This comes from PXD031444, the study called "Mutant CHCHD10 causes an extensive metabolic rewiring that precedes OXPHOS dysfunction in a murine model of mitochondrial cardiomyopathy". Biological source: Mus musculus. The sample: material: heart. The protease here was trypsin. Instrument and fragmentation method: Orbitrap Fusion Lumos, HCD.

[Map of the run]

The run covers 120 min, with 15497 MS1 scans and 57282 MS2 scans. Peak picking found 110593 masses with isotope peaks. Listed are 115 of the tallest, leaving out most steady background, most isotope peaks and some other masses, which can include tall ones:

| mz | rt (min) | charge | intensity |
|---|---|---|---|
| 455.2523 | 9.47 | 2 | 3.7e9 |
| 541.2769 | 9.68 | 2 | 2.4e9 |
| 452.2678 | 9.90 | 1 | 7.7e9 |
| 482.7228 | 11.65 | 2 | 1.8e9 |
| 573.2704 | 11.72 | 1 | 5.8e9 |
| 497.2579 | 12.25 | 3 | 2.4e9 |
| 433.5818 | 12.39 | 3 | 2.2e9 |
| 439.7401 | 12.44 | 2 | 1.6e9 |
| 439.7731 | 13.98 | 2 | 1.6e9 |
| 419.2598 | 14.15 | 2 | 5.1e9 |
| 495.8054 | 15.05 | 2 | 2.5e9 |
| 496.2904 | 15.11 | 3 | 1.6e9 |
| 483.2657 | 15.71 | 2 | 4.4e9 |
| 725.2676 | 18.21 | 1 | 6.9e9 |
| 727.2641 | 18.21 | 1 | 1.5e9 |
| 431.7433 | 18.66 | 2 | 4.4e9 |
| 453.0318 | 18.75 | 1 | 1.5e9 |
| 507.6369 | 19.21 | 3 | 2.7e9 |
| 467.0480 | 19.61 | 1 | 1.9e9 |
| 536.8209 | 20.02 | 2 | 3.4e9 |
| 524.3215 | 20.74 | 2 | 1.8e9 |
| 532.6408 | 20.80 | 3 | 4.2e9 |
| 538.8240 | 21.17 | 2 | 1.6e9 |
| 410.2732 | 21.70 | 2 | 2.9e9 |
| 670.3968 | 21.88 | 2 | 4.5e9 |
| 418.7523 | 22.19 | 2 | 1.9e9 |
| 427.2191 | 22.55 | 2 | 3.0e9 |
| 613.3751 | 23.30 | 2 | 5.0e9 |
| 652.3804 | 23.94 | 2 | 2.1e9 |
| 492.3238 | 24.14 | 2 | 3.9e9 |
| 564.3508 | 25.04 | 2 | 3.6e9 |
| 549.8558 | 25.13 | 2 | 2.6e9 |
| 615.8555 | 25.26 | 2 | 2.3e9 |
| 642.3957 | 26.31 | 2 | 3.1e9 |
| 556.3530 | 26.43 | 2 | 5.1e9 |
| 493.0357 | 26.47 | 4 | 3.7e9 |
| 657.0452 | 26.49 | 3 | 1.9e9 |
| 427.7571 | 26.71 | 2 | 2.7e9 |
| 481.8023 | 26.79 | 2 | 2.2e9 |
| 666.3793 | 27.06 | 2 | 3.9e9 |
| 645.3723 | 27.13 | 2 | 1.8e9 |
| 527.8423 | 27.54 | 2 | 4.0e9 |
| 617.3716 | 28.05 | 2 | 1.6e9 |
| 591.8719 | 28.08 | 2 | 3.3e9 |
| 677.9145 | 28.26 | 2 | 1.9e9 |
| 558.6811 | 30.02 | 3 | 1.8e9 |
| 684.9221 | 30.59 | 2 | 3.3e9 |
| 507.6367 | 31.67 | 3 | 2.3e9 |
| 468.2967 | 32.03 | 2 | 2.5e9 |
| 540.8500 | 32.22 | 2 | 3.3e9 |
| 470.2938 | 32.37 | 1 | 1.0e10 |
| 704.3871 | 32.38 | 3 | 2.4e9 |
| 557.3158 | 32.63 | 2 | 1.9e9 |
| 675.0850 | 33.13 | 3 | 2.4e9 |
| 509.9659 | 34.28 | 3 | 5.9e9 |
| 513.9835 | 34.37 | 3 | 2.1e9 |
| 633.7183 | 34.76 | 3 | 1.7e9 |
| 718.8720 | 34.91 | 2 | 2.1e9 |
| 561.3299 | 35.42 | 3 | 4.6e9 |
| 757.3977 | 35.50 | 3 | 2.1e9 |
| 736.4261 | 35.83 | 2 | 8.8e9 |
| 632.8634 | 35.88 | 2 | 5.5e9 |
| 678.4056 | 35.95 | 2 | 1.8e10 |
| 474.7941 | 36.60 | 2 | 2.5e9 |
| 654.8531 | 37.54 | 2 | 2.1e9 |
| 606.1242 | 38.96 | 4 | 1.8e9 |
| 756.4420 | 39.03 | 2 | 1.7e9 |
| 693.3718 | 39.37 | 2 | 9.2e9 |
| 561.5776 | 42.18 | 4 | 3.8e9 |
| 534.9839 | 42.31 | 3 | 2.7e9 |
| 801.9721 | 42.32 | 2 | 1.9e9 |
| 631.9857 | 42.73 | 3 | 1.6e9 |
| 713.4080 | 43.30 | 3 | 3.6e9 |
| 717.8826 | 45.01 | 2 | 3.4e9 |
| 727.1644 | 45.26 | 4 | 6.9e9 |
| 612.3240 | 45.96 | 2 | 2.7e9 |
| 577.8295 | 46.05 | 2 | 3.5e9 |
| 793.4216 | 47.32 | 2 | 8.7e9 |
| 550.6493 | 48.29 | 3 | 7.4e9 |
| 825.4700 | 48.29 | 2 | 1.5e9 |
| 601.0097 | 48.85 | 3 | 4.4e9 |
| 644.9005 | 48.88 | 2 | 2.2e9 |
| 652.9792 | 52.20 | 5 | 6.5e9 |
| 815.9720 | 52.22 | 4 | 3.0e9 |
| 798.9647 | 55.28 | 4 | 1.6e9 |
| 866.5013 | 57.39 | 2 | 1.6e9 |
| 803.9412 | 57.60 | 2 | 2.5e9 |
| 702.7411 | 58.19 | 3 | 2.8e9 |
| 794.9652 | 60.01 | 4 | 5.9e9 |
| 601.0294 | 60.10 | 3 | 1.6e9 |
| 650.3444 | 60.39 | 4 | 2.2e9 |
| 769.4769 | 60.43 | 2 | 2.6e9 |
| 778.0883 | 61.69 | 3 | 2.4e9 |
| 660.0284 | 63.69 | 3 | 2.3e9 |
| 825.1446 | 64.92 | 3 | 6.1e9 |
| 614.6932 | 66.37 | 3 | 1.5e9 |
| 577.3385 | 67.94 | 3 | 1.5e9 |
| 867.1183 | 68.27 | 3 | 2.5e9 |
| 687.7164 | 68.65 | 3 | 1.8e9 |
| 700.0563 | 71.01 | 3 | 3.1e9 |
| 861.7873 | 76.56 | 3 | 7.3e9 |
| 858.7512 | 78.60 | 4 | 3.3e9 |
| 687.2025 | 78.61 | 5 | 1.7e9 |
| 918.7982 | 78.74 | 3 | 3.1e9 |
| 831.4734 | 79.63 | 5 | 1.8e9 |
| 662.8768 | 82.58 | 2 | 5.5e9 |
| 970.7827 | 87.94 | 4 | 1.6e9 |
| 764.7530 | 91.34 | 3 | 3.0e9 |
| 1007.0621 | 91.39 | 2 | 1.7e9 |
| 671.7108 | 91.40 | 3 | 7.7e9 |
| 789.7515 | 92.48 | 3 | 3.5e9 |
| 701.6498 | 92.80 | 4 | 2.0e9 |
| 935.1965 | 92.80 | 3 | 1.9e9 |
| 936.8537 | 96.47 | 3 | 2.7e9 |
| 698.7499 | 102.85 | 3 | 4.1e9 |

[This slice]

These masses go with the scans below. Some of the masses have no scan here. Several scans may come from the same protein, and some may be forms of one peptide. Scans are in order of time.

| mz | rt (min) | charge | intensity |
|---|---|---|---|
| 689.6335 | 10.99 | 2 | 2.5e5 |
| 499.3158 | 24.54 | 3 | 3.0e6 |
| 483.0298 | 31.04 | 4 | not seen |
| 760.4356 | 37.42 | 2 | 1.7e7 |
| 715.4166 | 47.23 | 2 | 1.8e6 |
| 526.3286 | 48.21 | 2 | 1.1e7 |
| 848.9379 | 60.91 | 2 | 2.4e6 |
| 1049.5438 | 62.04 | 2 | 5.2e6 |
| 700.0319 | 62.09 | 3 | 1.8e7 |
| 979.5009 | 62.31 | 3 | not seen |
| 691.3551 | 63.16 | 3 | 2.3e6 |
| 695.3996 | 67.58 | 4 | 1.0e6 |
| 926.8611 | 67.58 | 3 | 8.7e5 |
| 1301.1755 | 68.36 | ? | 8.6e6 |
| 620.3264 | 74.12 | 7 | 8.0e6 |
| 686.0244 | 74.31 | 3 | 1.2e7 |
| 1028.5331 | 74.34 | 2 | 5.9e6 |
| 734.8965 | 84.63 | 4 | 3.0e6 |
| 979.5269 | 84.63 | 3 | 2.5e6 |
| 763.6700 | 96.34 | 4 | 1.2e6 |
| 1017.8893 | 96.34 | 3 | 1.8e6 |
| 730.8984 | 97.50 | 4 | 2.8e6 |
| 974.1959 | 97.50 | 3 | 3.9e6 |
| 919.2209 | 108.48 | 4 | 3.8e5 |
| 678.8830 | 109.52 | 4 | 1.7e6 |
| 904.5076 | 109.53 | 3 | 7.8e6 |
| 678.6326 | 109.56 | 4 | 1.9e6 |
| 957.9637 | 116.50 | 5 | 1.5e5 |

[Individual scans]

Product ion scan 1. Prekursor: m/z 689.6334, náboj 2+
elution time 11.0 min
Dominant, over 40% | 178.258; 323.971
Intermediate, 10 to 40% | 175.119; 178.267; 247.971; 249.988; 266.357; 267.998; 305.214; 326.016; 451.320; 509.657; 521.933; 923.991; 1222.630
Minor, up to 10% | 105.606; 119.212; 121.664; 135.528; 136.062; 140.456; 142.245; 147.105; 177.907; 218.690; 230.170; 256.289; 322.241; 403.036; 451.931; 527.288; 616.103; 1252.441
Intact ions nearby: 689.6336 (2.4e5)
Ranked matches: not identified

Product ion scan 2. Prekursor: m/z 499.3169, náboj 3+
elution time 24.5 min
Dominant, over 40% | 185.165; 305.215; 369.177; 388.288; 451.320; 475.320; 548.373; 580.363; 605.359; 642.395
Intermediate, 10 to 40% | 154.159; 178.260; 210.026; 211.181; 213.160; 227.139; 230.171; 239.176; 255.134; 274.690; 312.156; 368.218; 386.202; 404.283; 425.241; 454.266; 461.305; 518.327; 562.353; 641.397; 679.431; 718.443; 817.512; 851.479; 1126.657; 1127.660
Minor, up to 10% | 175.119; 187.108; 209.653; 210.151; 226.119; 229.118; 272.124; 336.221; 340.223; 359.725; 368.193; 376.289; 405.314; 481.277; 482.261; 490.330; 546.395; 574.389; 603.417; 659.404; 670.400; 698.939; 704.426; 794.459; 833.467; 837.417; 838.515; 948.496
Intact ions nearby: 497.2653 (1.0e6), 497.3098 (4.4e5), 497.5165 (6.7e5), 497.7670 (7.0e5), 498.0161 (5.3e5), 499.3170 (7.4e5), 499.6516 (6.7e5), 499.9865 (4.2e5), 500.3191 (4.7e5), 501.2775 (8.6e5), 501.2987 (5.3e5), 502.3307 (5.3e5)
Ranked matches:
  VLK(tmtpro)GDVEK(tmtpro), probability 99%
Fragment assignments:
y1 451.320
y2 580.363
y3 679.431
y3(2+) 340.223
y4 794.459
y5 851.479
y6(2+) 642.395
y7(2+) 698.939
b2 213.160
b5 817.512
y2-H2O 562.353
y5-H2O 833.467
a2 185.165
internal-GDV 272.124
internal-LK(tmtpro)G 603.417
internal-K(tmtpro)GD 605.359
internal-K(tmtpro)GDV 704.426
internal-LK(tmtpro)GD 718.443
intact tag 305.215

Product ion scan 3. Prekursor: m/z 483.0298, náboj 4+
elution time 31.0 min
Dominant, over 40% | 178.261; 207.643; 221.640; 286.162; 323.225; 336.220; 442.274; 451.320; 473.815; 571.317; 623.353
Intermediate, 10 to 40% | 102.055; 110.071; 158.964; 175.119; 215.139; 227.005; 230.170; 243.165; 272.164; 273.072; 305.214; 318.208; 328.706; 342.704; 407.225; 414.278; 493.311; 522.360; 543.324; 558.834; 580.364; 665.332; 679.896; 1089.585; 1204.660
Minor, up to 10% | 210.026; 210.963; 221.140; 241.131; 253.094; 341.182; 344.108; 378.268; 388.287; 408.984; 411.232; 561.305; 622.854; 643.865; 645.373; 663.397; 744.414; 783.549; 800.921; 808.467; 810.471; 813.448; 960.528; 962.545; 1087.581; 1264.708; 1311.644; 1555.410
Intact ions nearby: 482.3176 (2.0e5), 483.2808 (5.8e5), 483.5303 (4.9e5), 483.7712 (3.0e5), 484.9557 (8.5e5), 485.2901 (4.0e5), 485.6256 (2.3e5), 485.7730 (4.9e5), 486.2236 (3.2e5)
Ranked matches: no confident match

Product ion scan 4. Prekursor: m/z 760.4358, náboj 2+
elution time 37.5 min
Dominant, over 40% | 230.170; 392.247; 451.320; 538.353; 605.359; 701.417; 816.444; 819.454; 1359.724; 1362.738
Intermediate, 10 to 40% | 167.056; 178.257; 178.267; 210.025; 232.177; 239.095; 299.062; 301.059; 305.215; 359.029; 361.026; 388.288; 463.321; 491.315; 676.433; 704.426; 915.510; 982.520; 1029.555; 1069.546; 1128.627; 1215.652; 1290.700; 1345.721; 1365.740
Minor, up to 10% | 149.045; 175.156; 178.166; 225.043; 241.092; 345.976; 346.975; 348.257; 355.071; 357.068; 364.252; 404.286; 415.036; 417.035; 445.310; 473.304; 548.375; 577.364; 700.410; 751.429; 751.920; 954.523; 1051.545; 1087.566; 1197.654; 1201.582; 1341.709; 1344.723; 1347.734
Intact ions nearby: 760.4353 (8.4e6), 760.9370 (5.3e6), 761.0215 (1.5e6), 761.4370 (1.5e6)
Ranked matches:
  (tmtpro)-SVNVSM(ox)MK(tmtpro), probability 15%
  (tmtpro)-SVNVSMM(ox)K(tmtpro), probability 15%
Fragment assignments (best match):
y1 451.320
y4 816.444
y5 915.510
y6 1029.555
y7 1128.627
b1 392.247
b2 491.315
b3 605.359
b4 704.426
b7 1069.546
b2-H2O 473.304
b7-H2O 1051.545
a1 364.252
a2 463.321
a3 577.364
a4 676.433
parent-H2O(2+) 751.429
parent-NH3(2+) 751.920
intact tag 305.215

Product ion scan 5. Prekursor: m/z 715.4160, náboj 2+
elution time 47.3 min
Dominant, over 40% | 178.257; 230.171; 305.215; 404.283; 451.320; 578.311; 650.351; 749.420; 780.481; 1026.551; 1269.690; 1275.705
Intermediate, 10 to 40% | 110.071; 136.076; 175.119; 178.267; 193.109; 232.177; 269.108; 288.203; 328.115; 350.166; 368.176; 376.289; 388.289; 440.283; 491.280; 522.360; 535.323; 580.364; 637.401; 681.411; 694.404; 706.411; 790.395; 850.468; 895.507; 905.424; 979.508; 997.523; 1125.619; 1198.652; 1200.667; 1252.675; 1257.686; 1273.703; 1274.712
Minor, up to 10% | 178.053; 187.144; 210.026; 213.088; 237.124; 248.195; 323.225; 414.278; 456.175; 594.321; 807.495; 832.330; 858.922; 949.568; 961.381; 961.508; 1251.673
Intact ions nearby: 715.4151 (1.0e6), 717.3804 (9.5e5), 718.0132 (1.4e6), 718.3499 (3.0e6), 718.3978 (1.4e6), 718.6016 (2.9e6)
Ranked matches:
  (tmtpro)-VMDVTEK(tmtpro), probability 99%
Fragment assignments:
y1 451.320
y2 580.364
y3 681.411
y4 780.481
y5 895.507
y6 1026.551
b1 404.283
b2 535.323
b3 650.351
b4 749.420
b5 850.468
b6 979.508
b6-H2O 961.508
a1 376.289
parent-H2O(2+) 706.411
intact tag 305.215

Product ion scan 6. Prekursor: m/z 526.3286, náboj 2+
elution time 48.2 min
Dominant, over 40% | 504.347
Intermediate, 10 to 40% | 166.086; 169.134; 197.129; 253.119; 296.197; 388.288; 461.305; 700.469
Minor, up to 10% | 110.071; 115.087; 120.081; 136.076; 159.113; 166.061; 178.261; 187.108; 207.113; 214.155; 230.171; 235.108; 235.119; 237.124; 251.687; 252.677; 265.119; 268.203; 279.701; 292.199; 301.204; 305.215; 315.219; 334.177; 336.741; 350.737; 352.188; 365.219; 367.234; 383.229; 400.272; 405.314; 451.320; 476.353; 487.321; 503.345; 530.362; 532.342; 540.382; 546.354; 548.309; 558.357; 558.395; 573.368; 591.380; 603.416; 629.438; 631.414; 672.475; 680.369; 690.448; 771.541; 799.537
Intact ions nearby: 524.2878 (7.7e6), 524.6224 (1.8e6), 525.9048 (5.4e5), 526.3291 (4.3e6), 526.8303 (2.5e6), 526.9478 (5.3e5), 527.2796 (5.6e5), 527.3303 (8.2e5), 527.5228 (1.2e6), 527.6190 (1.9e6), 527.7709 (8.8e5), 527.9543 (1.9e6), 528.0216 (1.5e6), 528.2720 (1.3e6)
Ranked matches: unknown

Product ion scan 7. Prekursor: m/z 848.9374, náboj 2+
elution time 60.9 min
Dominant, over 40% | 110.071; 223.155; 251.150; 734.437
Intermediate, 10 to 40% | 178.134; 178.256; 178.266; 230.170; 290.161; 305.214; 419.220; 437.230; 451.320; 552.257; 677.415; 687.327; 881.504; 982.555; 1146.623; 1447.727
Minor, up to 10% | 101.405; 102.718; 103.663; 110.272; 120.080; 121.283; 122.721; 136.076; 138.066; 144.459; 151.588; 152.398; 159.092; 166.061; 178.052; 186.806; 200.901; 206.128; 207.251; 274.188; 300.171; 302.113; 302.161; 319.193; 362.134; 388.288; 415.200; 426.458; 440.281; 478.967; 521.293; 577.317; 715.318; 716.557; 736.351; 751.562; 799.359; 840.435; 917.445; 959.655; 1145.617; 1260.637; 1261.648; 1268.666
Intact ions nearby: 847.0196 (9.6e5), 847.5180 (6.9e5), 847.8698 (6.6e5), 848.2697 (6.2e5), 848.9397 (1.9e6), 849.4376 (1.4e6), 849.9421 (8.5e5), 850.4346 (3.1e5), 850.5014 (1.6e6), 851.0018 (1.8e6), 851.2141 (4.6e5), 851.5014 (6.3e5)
Ranked matches:
  HLWDYTFGPEK(tmtpro), probability 99%
Fragment assignments:
y1 451.320
y3 677.415
y4 734.437
y5 881.504
y6 982.555
y7 1145.617
y8 1260.637
b2 251.150
b3 437.230
b4 552.257
b5 715.318
b3-H2O 419.220
a2 223.155
a5 687.327
internal-LW 300.171
internal-WD 302.113
internal-LWD 415.200
H immonium 110.071
F immonium 120.080
Y immonium 136.076
W immonium 159.092
intact tag 305.214

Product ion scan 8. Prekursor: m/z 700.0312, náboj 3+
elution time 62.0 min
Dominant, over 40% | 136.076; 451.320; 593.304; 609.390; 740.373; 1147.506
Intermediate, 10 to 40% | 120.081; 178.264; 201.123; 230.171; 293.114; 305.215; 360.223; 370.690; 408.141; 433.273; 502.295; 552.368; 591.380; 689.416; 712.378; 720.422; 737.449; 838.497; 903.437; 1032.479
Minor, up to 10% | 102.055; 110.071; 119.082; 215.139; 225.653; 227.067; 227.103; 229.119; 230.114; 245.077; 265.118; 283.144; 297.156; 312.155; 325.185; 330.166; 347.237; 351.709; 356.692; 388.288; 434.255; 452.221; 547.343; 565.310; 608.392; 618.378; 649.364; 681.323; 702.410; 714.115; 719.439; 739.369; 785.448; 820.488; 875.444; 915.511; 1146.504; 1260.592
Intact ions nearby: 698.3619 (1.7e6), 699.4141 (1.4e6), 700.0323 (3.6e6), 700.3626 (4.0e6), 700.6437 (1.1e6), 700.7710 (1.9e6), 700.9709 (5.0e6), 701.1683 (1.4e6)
Ranked matches:
  (tmtpro)-QC(cam)FYEDITQGTK(tmtpro), probability 99%
Fragment assignments:
y1 451.320
y2 552.368
y3 609.390
y4 737.449
y5 838.497
b1 433.273
b2 593.304
b3 740.373
b4 903.437
b5 1032.479
b6 1147.506
b7 1260.592
y3-H2O 591.380
y4-H2O 719.439
y4-NH3 720.422
y4-H2O(2+) 360.223
y5-H2O 820.488
a2 565.310
a3 712.378
a4 875.444
internal-DI-CO 201.123
internal-IT 215.139
internal-ED-H2O 227.067
internal-DI 229.119
internal-TQ 230.114
internal-ED 245.077
internal-YE-CO 265.118
internal-YE 293.114
internal-DIT-H2O 312.155
internal-DIT 330.166
internal-YED 408.141
E immonium 102.055
F immonium 120.081
Y immonium 136.076
intact tag 305.215

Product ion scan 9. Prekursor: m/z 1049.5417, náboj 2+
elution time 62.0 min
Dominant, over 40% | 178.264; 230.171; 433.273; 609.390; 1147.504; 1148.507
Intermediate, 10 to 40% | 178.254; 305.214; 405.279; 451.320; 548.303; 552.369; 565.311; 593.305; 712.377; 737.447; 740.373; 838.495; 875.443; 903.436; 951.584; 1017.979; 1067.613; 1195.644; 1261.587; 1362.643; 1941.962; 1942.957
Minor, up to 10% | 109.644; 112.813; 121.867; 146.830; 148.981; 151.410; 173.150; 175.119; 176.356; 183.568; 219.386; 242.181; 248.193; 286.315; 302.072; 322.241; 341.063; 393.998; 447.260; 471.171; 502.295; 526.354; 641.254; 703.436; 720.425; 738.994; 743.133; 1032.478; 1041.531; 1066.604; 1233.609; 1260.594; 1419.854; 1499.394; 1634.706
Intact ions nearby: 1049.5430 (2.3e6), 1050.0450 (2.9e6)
Same neutral mass as scan 8, in a different charge state and at about the same time. The peaks in common include that scan's b5, b6, b7, y1, y2, y3, y4 and y5.
Ranked matches:
  (tmtpro)-QC(cam)FYEDITQGTK(tmtpro), probability 99%
Fragment assignments:
y1 451.320
y2 552.369
y3 609.390
y4 737.447
y5 838.495
y6 951.584
y7 1066.604
y8 1195.644
b1 433.273
b2 593.305
b3 740.373
b4 903.436
b5 1032.478
b6 1147.504
b7 1260.594
y4-NH3 720.425
a1 405.279
a2 565.311
a3 712.377
a4 875.443
internal-C(cam)FY 471.171
intact tag 305.214
b6 isotope 1148.507

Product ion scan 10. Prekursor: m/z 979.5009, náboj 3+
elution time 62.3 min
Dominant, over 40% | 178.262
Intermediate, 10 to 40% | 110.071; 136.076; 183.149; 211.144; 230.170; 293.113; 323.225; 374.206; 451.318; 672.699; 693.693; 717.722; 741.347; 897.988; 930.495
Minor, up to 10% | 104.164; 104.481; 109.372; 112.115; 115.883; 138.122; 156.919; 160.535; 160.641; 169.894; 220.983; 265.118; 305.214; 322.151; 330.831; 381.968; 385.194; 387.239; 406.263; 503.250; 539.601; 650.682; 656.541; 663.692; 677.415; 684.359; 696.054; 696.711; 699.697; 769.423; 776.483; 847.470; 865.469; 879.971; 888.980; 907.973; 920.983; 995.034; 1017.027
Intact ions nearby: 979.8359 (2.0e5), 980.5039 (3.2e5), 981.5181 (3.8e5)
Ranked matches: unidentified

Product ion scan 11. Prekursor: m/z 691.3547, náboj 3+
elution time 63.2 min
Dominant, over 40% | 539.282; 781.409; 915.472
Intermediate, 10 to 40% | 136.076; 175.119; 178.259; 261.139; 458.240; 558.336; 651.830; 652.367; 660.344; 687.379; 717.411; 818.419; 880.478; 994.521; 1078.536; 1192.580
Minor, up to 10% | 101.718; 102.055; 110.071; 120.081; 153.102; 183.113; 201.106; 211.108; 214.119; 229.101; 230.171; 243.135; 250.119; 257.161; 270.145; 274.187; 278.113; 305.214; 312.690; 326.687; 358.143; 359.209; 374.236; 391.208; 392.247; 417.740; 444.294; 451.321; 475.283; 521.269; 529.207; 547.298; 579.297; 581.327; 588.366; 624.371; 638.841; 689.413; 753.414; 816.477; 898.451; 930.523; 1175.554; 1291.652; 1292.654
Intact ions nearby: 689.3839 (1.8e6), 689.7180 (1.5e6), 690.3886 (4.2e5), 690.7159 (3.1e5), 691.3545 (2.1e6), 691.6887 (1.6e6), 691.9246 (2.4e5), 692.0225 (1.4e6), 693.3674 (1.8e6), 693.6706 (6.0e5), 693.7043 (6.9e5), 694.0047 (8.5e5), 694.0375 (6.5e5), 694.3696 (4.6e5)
Ranked matches:
  (tmtpro)-SM(ox)LEVNYPMENGIVR, probability 99%
Fragment assignments:
y1 175.119
y2 274.187
y4 444.294
y5 558.336
y6 687.379
y7 818.419
y8 915.472
y8(2+) 458.240
y9 1078.536
y10 1192.580
y11 1291.652
b1 392.247
b2 539.282
b3 652.367
b4 781.409
b5 880.478
b6 994.521
y2-NH3 257.161
y8-NH3 898.451
y10-NH3 1175.554
b2-CH4SO 475.283
b2-H2O 521.269
b3-CH4SO 588.366
b4-CH4SO 717.411
b5-CH4SO 816.477
b6-CH4SO 930.523
a3 624.371
a4 753.414
internal-PM-CO 201.106
internal-VN 214.119
internal-PM 229.101
internal-LE 243.135
internal-NY-CO 250.119
internal-NY 278.113
internal-PME 358.143
internal-PMENG 529.207
E immonium 102.055
Y immonium 136.076
intact tag 305.214
y11 isotope 1292.654

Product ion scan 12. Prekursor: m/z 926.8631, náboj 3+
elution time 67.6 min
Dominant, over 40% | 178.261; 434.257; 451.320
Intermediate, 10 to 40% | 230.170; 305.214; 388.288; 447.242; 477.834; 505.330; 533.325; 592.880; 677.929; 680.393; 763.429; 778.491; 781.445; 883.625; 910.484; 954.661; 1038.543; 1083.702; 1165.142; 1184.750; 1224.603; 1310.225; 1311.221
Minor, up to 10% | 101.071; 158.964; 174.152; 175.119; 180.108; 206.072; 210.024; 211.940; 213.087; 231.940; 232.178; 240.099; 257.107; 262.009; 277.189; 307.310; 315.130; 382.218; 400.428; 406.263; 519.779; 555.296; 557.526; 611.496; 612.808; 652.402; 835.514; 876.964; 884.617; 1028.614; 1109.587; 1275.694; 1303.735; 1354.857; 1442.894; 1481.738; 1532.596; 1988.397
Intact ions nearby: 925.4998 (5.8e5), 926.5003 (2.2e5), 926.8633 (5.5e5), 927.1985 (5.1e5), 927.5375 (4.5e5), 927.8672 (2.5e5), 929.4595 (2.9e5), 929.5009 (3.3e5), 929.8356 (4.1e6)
Ranked matches:
  (tmtpro)-EVFTEQADLSGITEAK(tmtpro)K(tmtpro), probability 99%
Fragment assignments:
y1 451.320
y2 883.625
y3 954.661
y3(2+) 477.834
y4 1083.702
y5 1184.750
y5(2+) 592.880
y7 1354.857
y7(2+) 677.929
b1 434.257
b2 533.325
b3 680.393
b4 781.445
b5 910.484
b6 1038.543
b7 1109.587
b8 1224.603
b11 1481.738
b4-H2O 763.429
a1 406.263
a2 505.330
a3 652.402
internal-QAD 315.130
Q immonium 101.071
intact tag 305.214

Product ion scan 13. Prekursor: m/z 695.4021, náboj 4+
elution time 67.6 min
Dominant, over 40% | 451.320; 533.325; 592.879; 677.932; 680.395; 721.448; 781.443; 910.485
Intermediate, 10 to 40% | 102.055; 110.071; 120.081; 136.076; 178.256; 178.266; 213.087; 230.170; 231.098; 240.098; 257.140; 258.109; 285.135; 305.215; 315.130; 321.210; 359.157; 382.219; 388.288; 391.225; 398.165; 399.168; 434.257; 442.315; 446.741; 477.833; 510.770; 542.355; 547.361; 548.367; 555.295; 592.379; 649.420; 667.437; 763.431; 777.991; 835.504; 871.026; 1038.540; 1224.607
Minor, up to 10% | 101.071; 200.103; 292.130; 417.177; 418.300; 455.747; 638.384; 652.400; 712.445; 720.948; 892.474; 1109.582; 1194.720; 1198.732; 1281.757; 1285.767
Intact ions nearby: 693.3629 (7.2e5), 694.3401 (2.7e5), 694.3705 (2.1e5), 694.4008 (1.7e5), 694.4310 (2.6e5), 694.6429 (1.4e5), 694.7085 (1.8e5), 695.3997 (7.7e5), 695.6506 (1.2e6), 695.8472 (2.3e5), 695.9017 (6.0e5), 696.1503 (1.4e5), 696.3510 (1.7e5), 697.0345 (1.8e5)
The same neutral mass as scan 12, in a different charge state and at about the same time. Shared peaks include that scan's b5, b6, b7, b8, y1, y3(2+), y5(2+) and y7(2+).
Ranked matches:
  (tmtpro)-EVFTEQADLSGITEAK(tmtpro)K(tmtpro), probability 99%
Fragment assignments:
y1 451.320
y2(2+) 442.315
y3(2+) 477.833
y4(2+) 542.355
y5(2+) 592.879
y6(2+) 649.420
y7(2+) 677.932
y8(2+) 721.448
y9(2+) 777.991
y10(2+) 835.504
y11(2+) 871.026
b1 434.257
b2 533.325
b3 680.395
b4 781.443
b5 910.485
b6 1038.540
b7 1109.582
b8 1224.607
y8-H2O(2+) 712.445
b4-H2O 763.431
b5-H2O 892.474
a3 652.400
internal-QA 200.103
internal-TE-H2O 213.087
internal-TE 231.098
internal-EQ-H2O 240.098
internal-EQ 258.109
internal-QAD 315.130
internal-TEQ 359.157
Q immonium 101.071
E immonium 102.055
F immonium 120.081
intact tag 305.215

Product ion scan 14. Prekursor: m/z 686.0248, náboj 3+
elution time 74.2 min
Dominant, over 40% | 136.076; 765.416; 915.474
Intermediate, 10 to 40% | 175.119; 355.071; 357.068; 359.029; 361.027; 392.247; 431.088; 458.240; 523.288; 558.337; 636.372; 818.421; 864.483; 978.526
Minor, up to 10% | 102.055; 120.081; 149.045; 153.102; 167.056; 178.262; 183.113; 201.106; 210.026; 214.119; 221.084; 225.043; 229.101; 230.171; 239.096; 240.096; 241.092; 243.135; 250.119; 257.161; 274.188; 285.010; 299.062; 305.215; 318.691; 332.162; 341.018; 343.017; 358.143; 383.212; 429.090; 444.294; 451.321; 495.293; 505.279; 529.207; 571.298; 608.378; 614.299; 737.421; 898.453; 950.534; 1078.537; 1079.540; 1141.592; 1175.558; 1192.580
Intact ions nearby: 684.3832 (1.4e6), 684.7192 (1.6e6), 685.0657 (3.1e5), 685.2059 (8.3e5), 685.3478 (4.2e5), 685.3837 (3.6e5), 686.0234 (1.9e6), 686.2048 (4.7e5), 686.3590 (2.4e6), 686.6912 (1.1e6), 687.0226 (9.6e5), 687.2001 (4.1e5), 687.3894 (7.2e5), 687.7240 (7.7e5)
Relative to scan 11, this peptide measures about 15.99 Da lighter. The peaks in common include that scan's y2, y4, y5, y7, y8, y8(2+), y9 and y10. Moved by the same mass: scan 11's b2 to 523.288, b3 to 636.372, b4 to 765.416, b5 to 864.483, b6 to 978.526.
Ranked matches:
  (tmtpro)-SMLEVNYPMENGIVR, probability 99%
Fragment assignments:
y1 175.119
y2 274.188
y4 444.294
y5 558.337
y7 818.421
y8 915.474
y8(2+) 458.240
y9 1078.537
y10 1192.580
b1 392.247
b2 523.288
b3 636.372
b4 765.416
b5 864.483
b6 978.526
b7 1141.592
y2-NH3 257.161
y8-NH3 898.453
y10-NH3 1175.558
b2-H2O 505.279
a2 495.293
a3 608.378
a4 737.421
a6 950.534
internal-PM-CO 201.106
internal-VN 214.119
internal-PM 229.101
internal-LE 243.135
internal-PME 358.143
internal-PMENG 529.207
E immonium 102.055
Y immonium 136.076
intact tag 305.215
y9 isotope 1079.540

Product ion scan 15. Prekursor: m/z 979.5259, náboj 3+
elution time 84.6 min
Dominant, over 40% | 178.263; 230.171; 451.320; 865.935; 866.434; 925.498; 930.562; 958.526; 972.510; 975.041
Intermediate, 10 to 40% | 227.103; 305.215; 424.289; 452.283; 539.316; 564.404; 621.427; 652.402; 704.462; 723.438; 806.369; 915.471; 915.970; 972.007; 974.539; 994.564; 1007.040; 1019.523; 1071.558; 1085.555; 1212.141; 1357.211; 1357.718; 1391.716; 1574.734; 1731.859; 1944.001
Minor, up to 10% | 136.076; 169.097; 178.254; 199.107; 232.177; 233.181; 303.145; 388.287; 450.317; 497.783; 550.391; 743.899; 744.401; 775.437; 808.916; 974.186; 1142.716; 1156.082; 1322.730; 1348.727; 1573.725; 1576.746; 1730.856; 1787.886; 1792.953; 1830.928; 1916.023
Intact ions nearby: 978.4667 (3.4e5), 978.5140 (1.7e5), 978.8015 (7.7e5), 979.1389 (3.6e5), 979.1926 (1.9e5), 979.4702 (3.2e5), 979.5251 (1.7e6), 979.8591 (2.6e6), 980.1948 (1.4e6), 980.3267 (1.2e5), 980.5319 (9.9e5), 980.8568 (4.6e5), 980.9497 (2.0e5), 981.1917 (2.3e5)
Ranked matches:
  (tmtpro)-FSIASDYRLEEDVLPEM(ox)GIK(tmtpro), probability 99%
Fragment assignments:
y1 451.320
y2 564.404
y3 621.427
y6 994.564
y6(2+) 497.783
b1 452.283
b2 539.316
b3 652.402
b4 723.438
b6 925.498
b10(2+) 743.899
b12 1730.856
b12(2+) 865.935
b13(2+) 915.471
b14(2+) 972.007
y4-CH4SO 704.462
y6-CH4SO 930.562
y8-CH4SO 1142.716
a1 424.289
Y immonium 136.076
intact tag 305.215
b10(2+) isotope 744.401
b12(2+) isotope 866.434
b12 isotope 1731.859

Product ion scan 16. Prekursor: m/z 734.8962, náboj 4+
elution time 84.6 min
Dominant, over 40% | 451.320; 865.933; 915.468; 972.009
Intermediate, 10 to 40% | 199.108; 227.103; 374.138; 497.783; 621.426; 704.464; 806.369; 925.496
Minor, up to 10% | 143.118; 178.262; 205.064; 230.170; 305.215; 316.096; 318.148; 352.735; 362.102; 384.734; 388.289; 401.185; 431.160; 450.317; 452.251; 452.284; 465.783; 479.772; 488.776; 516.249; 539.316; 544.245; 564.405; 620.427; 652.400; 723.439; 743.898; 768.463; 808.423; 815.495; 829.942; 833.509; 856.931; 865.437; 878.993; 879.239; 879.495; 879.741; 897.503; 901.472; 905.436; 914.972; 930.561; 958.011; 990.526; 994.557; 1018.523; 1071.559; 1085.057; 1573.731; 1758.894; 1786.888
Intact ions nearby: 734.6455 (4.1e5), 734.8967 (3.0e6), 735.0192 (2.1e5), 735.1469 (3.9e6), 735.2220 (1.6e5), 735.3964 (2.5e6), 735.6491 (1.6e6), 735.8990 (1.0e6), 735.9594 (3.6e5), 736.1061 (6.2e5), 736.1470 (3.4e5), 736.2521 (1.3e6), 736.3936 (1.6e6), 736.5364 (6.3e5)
Same neutral mass as scan 15, at another charge and at about the same time. The peaks in common include that scan's b12(2+), b13(2+), b14(2+), y1, y2, y3, y6 and y6(2+).
Ranked matches:
  (tmtpro)-FSIASDYRLEEDVLPEM(ox)GIK(tmtpro), probability 99%
Fragment assignments:
y1 451.320
y2 564.405
y3 621.426
y4 768.463
y4(2+) 384.734
y5 897.503
y6 994.557
y6(2+) 497.783
b1 452.284
b2 539.316
b3 652.400
b4 723.439
b6 925.496
b10(2+) 743.898
b11(2+) 808.423
b12(2+) 865.933
b13(2+) 915.468
b14(2+) 972.009
b16(2+) 1085.057
y4-CH4SO 704.464
y4-CH4SO(2+) 352.735
y5-CH4SO 833.509
y5-H2O 879.495
y6-CH4SO 930.561
y6-CH4SO(2+) 465.783
y6-H2O(2+) 488.776
b12-H2O(2+) 856.931
internal-PE-CO 199.108
internal-M(ox)G 205.064
internal-PE 227.103
internal-M(ox)GI 318.148
internal-PEM(ox) 374.138
internal-PEM(ox)G 431.160
internal-PEM(ox)GI 544.245
intact tag 305.215

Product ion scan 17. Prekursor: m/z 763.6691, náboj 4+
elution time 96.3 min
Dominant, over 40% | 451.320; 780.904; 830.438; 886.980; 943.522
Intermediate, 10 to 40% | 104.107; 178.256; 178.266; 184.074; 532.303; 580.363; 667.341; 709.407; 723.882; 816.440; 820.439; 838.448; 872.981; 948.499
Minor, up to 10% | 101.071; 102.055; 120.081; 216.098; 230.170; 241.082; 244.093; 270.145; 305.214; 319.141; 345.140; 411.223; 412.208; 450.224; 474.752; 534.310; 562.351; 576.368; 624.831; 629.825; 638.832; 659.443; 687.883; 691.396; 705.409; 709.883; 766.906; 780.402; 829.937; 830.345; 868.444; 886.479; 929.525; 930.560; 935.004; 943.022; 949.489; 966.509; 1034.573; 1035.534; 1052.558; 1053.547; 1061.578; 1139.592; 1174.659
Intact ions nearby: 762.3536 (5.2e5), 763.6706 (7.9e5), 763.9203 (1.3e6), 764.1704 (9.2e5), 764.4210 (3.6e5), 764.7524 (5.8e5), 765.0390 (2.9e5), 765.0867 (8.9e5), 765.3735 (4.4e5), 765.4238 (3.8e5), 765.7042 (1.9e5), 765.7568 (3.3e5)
Ranked matches:
  (tmtpro)-AYAEELASHGLNVILISQEEEK(tmtpro), probability 99%
Fragment assignments:
y1 451.320
y2 580.363
y3 709.407
y4 838.448
y5 966.509
y6 1053.547
b5 868.444
b7 1052.558
b8 1139.592
b9(2+) 638.832
b10(2+) 667.341
b11(2+) 723.882
b12(2+) 780.904
b13(2+) 830.438
b14(2+) 886.980
b15(2+) 943.522
y2-H2O 562.351
y3-H2O 691.396
y4-H2O 820.439
y5-H2O 948.499
y5-NH3 949.489
y5-H2O(2+) 474.752
y6-H2O 1035.534
b9-H2O(2+) 629.825
b15-NH3(2+) 935.004
b17-H2O(2+) 1034.573
internal-SQ 216.098
internal-SQE 345.140
Q immonium 101.071
E immonium 102.055
intact tag 305.214

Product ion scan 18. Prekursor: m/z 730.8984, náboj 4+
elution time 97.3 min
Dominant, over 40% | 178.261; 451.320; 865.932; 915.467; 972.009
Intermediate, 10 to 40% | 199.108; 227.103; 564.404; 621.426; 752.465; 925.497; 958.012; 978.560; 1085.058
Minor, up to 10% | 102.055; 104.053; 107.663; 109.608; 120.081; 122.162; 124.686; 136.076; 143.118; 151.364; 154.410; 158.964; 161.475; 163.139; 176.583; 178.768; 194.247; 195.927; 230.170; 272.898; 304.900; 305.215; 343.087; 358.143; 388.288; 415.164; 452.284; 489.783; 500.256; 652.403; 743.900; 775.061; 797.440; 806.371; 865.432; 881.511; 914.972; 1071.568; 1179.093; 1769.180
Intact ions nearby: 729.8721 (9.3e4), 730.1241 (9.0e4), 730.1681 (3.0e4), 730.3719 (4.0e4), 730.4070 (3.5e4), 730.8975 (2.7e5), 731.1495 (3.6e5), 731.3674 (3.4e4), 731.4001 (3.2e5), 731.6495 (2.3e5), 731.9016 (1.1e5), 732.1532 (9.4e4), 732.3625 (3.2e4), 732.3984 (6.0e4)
Against scan 16, the neutral mass is about 15.99 Da lighter. Shared peaks include scan 16's b10(2+), b12(2+), b13(2+), b14(2+), b16(2+), y1, y2 and y3. Shifted by that mass, divided by the ion's charge: that scan's y4 to 752.465, y5 to 881.511, y6 to 978.560, y6(2+) to 489.783.
Ranked matches:
  (tmtpro)-FSIASDYRLEEDVLPEMGIK(tmtpro), probability 99%
Fragment assignments:
y1 451.320
y2 564.404
y3 621.426
y4 752.465
y5 881.511
y6 978.560
y6(2+) 489.783
b1 452.284
b3 652.403
b6 925.497
b10(2+) 743.900
b12(2+) 865.932
b13(2+) 915.467
b14(2+) 972.009
b16(2+) 1085.058
b18(2+) 1179.093
internal-PE-CO 199.108
internal-PE 227.103
internal-PEM 358.143
internal-PEMG 415.164
E immonium 102.055
M immonium 104.053
F immonium 120.081
Y immonium 136.076
intact tag 305.215

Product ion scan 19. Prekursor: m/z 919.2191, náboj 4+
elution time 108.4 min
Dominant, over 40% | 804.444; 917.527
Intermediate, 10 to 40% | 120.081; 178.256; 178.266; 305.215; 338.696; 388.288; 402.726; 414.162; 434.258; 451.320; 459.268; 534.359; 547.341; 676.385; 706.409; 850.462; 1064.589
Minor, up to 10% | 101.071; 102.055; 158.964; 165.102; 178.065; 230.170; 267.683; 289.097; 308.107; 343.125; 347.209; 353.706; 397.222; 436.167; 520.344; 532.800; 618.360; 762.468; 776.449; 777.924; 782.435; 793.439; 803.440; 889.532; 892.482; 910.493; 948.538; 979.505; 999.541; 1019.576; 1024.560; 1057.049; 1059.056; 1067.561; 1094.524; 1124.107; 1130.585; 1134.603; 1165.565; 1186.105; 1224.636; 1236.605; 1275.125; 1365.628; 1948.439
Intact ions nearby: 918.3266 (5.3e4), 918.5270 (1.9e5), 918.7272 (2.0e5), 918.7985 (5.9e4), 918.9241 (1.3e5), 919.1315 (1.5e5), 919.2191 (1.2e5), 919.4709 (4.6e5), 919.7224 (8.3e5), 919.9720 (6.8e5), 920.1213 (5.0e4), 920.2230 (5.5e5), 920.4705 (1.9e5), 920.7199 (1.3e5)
Ranked matches: not identified

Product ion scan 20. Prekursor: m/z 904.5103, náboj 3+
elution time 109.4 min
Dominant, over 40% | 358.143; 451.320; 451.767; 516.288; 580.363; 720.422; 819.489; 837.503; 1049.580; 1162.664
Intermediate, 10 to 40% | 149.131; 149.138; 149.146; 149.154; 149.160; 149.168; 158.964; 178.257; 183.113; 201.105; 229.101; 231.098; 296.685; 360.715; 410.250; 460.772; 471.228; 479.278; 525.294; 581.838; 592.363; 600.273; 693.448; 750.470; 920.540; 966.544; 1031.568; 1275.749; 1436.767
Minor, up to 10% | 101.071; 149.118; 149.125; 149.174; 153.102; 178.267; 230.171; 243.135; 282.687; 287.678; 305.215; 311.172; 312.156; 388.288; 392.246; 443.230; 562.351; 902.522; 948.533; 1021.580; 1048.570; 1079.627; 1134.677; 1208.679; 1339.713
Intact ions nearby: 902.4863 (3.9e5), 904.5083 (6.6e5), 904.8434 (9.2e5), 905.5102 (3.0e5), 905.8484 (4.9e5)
Ranked matches:
  (tmtpro)-SSLQVTELLPMEIESGLEK(tmtpro), probability 99%
Fragment assignments:
y1 451.320
y2 580.363
y3 693.448
y4 750.470
y5 837.503
y6 966.544
y7 1079.627
y8 1208.679
y9 1339.713
y10 1436.767
b1 392.246
b2 479.278
b3 592.363
b4 720.422
b5 819.489
b6 920.540
b7 1049.580
b8 1162.664
b9 1275.749
y2-H2O 562.351
y5-H2O(2+) 410.250
y6-H2O 948.533
b6-H2O 902.522
b7-H2O 1031.568
a7 1021.580
a8 1134.677
internal-PM-CO 201.105
internal-PM 229.101
internal-TE 231.098
internal-EL 243.135
internal-PME 358.143
internal-LPME 471.228
internal-PMEIE 600.273
Q immonium 101.071
intact tag 305.215

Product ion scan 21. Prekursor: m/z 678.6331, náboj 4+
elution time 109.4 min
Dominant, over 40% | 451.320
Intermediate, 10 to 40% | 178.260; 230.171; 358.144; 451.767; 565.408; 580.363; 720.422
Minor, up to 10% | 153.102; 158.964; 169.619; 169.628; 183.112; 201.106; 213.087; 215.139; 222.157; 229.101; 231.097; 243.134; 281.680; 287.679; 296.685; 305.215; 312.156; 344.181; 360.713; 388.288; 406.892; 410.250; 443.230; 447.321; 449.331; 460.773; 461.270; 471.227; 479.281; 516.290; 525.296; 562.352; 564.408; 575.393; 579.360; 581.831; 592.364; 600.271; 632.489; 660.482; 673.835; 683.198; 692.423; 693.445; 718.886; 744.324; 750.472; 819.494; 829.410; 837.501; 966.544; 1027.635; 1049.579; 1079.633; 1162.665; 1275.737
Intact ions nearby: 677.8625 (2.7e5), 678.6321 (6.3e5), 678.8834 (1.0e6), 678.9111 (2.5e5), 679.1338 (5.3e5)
The same neutral mass as scan 20, at another charge and at about the same time. Recurring here: that scan's b8, y1, y2, y3, y4, y5, y6 and y7.
Ranked matches:
  (tmtpro)-SSLQVTELLPMEIESGLEK(tmtpro), probability 99%
Fragment assignments:
y1 451.320
y2 580.363
y3 693.445
y4 750.472
y5 837.501
y6 966.544
y7 1079.633
y10(2+) 718.886
b2 479.281
b3 592.364
b4 720.422
b5 819.494
b7 1049.579
b8 1162.665
y2-H2O 562.352
y2-H2O(2+) 281.680
y5-H2O(2+) 410.250
b2-H2O 461.270
a4 692.423
internal-PM-CO 201.106
internal-TE-H2O 213.087
internal-EL-CO 215.139
internal-PM 229.101
internal-TE 231.097
internal-EL 243.134
internal-TEL 344.181
internal-PME 358.144
internal-LPME 471.227
internal-PMEIE 600.271
intact tag 305.215

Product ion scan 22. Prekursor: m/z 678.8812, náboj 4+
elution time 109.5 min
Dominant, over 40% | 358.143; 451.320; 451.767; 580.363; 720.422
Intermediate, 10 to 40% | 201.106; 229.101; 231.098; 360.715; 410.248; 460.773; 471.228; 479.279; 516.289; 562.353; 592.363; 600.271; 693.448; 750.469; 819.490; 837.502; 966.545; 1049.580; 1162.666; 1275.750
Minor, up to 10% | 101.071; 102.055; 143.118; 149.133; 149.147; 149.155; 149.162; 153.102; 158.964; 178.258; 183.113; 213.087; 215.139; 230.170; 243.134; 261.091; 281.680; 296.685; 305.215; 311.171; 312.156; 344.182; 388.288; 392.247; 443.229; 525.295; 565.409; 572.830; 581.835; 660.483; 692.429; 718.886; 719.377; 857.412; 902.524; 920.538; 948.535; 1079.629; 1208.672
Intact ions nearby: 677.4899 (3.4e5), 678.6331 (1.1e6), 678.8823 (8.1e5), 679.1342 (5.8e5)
Ranked matches:
  (tmtpro)-SSLQVTELLPMEIESGLEK(tmtpro) as its M+1 isotope, probability 99%
Fragment assignments:
y1 451.320
y2 580.363
y3 693.448
y4 750.469
y5 837.502
y6 966.545
y7 1079.629
y8 1208.672
y10(2+) 718.886
b1 392.247
b2 479.279
b3 592.363
b4 720.422
b5 819.490
b6 920.538
b7 1049.580
b8 1162.666
b9 1275.750
y2-H2O 562.353
y2-H2O(2+) 281.680
y5-H2O(2+) 410.248
y6-H2O 948.535
b6-H2O 902.524
a4 692.429
internal-PM-CO 201.106
internal-TE-H2O 213.087
internal-EL-CO 215.139
internal-PM 229.101
internal-TE 231.098
internal-EL 243.134
internal-ME 261.091
internal-TEL 344.182
internal-PME 358.143
internal-LPME 471.228
internal-PMEIE 600.271
Q immonium 101.071
E immonium 102.055
intact tag 305.215

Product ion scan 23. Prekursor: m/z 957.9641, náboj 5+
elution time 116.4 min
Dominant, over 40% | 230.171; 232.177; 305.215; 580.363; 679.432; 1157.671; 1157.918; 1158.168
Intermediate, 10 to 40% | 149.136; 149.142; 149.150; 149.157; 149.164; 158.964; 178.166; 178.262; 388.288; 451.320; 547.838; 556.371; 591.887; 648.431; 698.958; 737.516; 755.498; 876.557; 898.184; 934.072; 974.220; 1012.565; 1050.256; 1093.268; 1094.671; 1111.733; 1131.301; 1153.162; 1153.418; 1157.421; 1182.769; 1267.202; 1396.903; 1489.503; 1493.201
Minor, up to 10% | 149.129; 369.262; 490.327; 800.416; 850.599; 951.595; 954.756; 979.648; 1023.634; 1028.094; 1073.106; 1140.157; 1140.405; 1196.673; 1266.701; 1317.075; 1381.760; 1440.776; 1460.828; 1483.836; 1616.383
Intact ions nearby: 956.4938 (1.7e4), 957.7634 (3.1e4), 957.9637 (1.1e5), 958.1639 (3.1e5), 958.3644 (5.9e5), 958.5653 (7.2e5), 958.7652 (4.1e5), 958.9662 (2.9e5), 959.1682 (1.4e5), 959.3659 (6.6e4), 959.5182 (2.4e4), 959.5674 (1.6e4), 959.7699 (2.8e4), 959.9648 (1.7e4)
Ranked matches: none found

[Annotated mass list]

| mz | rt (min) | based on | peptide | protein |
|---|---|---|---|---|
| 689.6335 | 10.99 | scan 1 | unknown | - |
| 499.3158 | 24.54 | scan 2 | VLK(tmtpro)GDVEK(tmtpro) | Actr2 |
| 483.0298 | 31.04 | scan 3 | unknown | - |
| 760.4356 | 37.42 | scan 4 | (tmtpro)-SVNVSM(ox)MK(tmtpro) (only a guess) | a variant or close relative of Serpina3k, if the peptide is right |
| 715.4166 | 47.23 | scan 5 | (tmtpro)-VMDVTEK(tmtpro) | Filip1 |
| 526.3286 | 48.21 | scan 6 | unknown | - |
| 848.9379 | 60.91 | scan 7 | HLWDYTFGPEK(tmtpro) | Actr2 |
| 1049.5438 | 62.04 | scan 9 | (tmtpro)-QC(cam)FYEDITQGTK(tmtpro) | Tmed7 |
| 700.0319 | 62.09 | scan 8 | (tmtpro)-QC(cam)FYEDITQGTK(tmtpro) | Tmed7 |
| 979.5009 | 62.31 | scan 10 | unknown | - |
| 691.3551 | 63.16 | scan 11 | (tmtpro)-SM(ox)LEVNYPMENGIVR | Actr2 |
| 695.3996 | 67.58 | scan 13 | (tmtpro)-EVFTEQADLSGITEAK(tmtpro)K(tmtpro) | a variant or close relative of Serpina3k |
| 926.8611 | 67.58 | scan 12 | (tmtpro)-EVFTEQADLSGITEAK(tmtpro)K(tmtpro) | a variant or close relative of Serpina3k |
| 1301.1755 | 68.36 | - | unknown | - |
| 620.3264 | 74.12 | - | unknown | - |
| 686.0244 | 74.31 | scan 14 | (tmtpro)-SMLEVNYPMENGIVR | Actr2 |
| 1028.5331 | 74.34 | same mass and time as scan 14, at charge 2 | (tmtpro)-SMLEVNYPMENGIVR | Actr2 |
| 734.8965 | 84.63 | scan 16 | (tmtpro)-FSIASDYRLEEDVLPEM(ox)GIK(tmtpro) | Serpina3k (or a close relative) |
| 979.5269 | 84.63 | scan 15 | (tmtpro)-FSIASDYRLEEDVLPEM(ox)GIK(tmtpro) | Serpina3k (or a close relative) |
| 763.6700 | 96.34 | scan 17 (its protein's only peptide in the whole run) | (tmtpro)-AYAEELASHGLNVILISQEEEK(tmtpro) | Hsdl1 (rests on one peptide) |
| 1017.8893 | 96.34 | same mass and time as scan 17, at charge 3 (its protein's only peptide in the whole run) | (tmtpro)-AYAEELASHGLNVILISQEEEK(tmtpro) | Hsdl1 (rests on one peptide) |
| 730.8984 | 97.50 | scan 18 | (tmtpro)-FSIASDYRLEEDVLPEMGIK(tmtpro) | Serpina3k (or a close relative) |
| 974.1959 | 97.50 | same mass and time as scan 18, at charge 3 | (tmtpro)-FSIASDYRLEEDVLPEMGIK(tmtpro) | Serpina3k (or a close relative) |
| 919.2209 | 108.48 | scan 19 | unknown | - |
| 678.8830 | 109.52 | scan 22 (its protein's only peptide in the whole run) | (tmtpro)-SSLQVTELLPMEIESGLEK(tmtpro) as its M+1 isotope | Timmdc1 (rests on one peptide) |
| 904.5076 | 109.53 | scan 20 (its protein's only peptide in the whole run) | (tmtpro)-SSLQVTELLPMEIESGLEK(tmtpro) | Timmdc1 (rests on one peptide) |
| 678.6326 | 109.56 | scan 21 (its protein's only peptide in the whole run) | (tmtpro)-SSLQVTELLPMEIESGLEK(tmtpro) | Timmdc1 (rests on one peptide) |
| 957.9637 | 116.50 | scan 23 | unknown | - |

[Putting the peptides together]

- Scans 2, 7, 11 and 14: 3 peptides of Actin-related protein 2 (Actr2, P61161). These scans cover residues 66-80, 87-97 and 329-336 of its 394 residues.
- Scans 12, 13, 15, 16 and 18: 2 peptides of Serine protease inhibitor A3K (Serpina3k, P07759) or of its close relatives. Scan 4 may belong here too.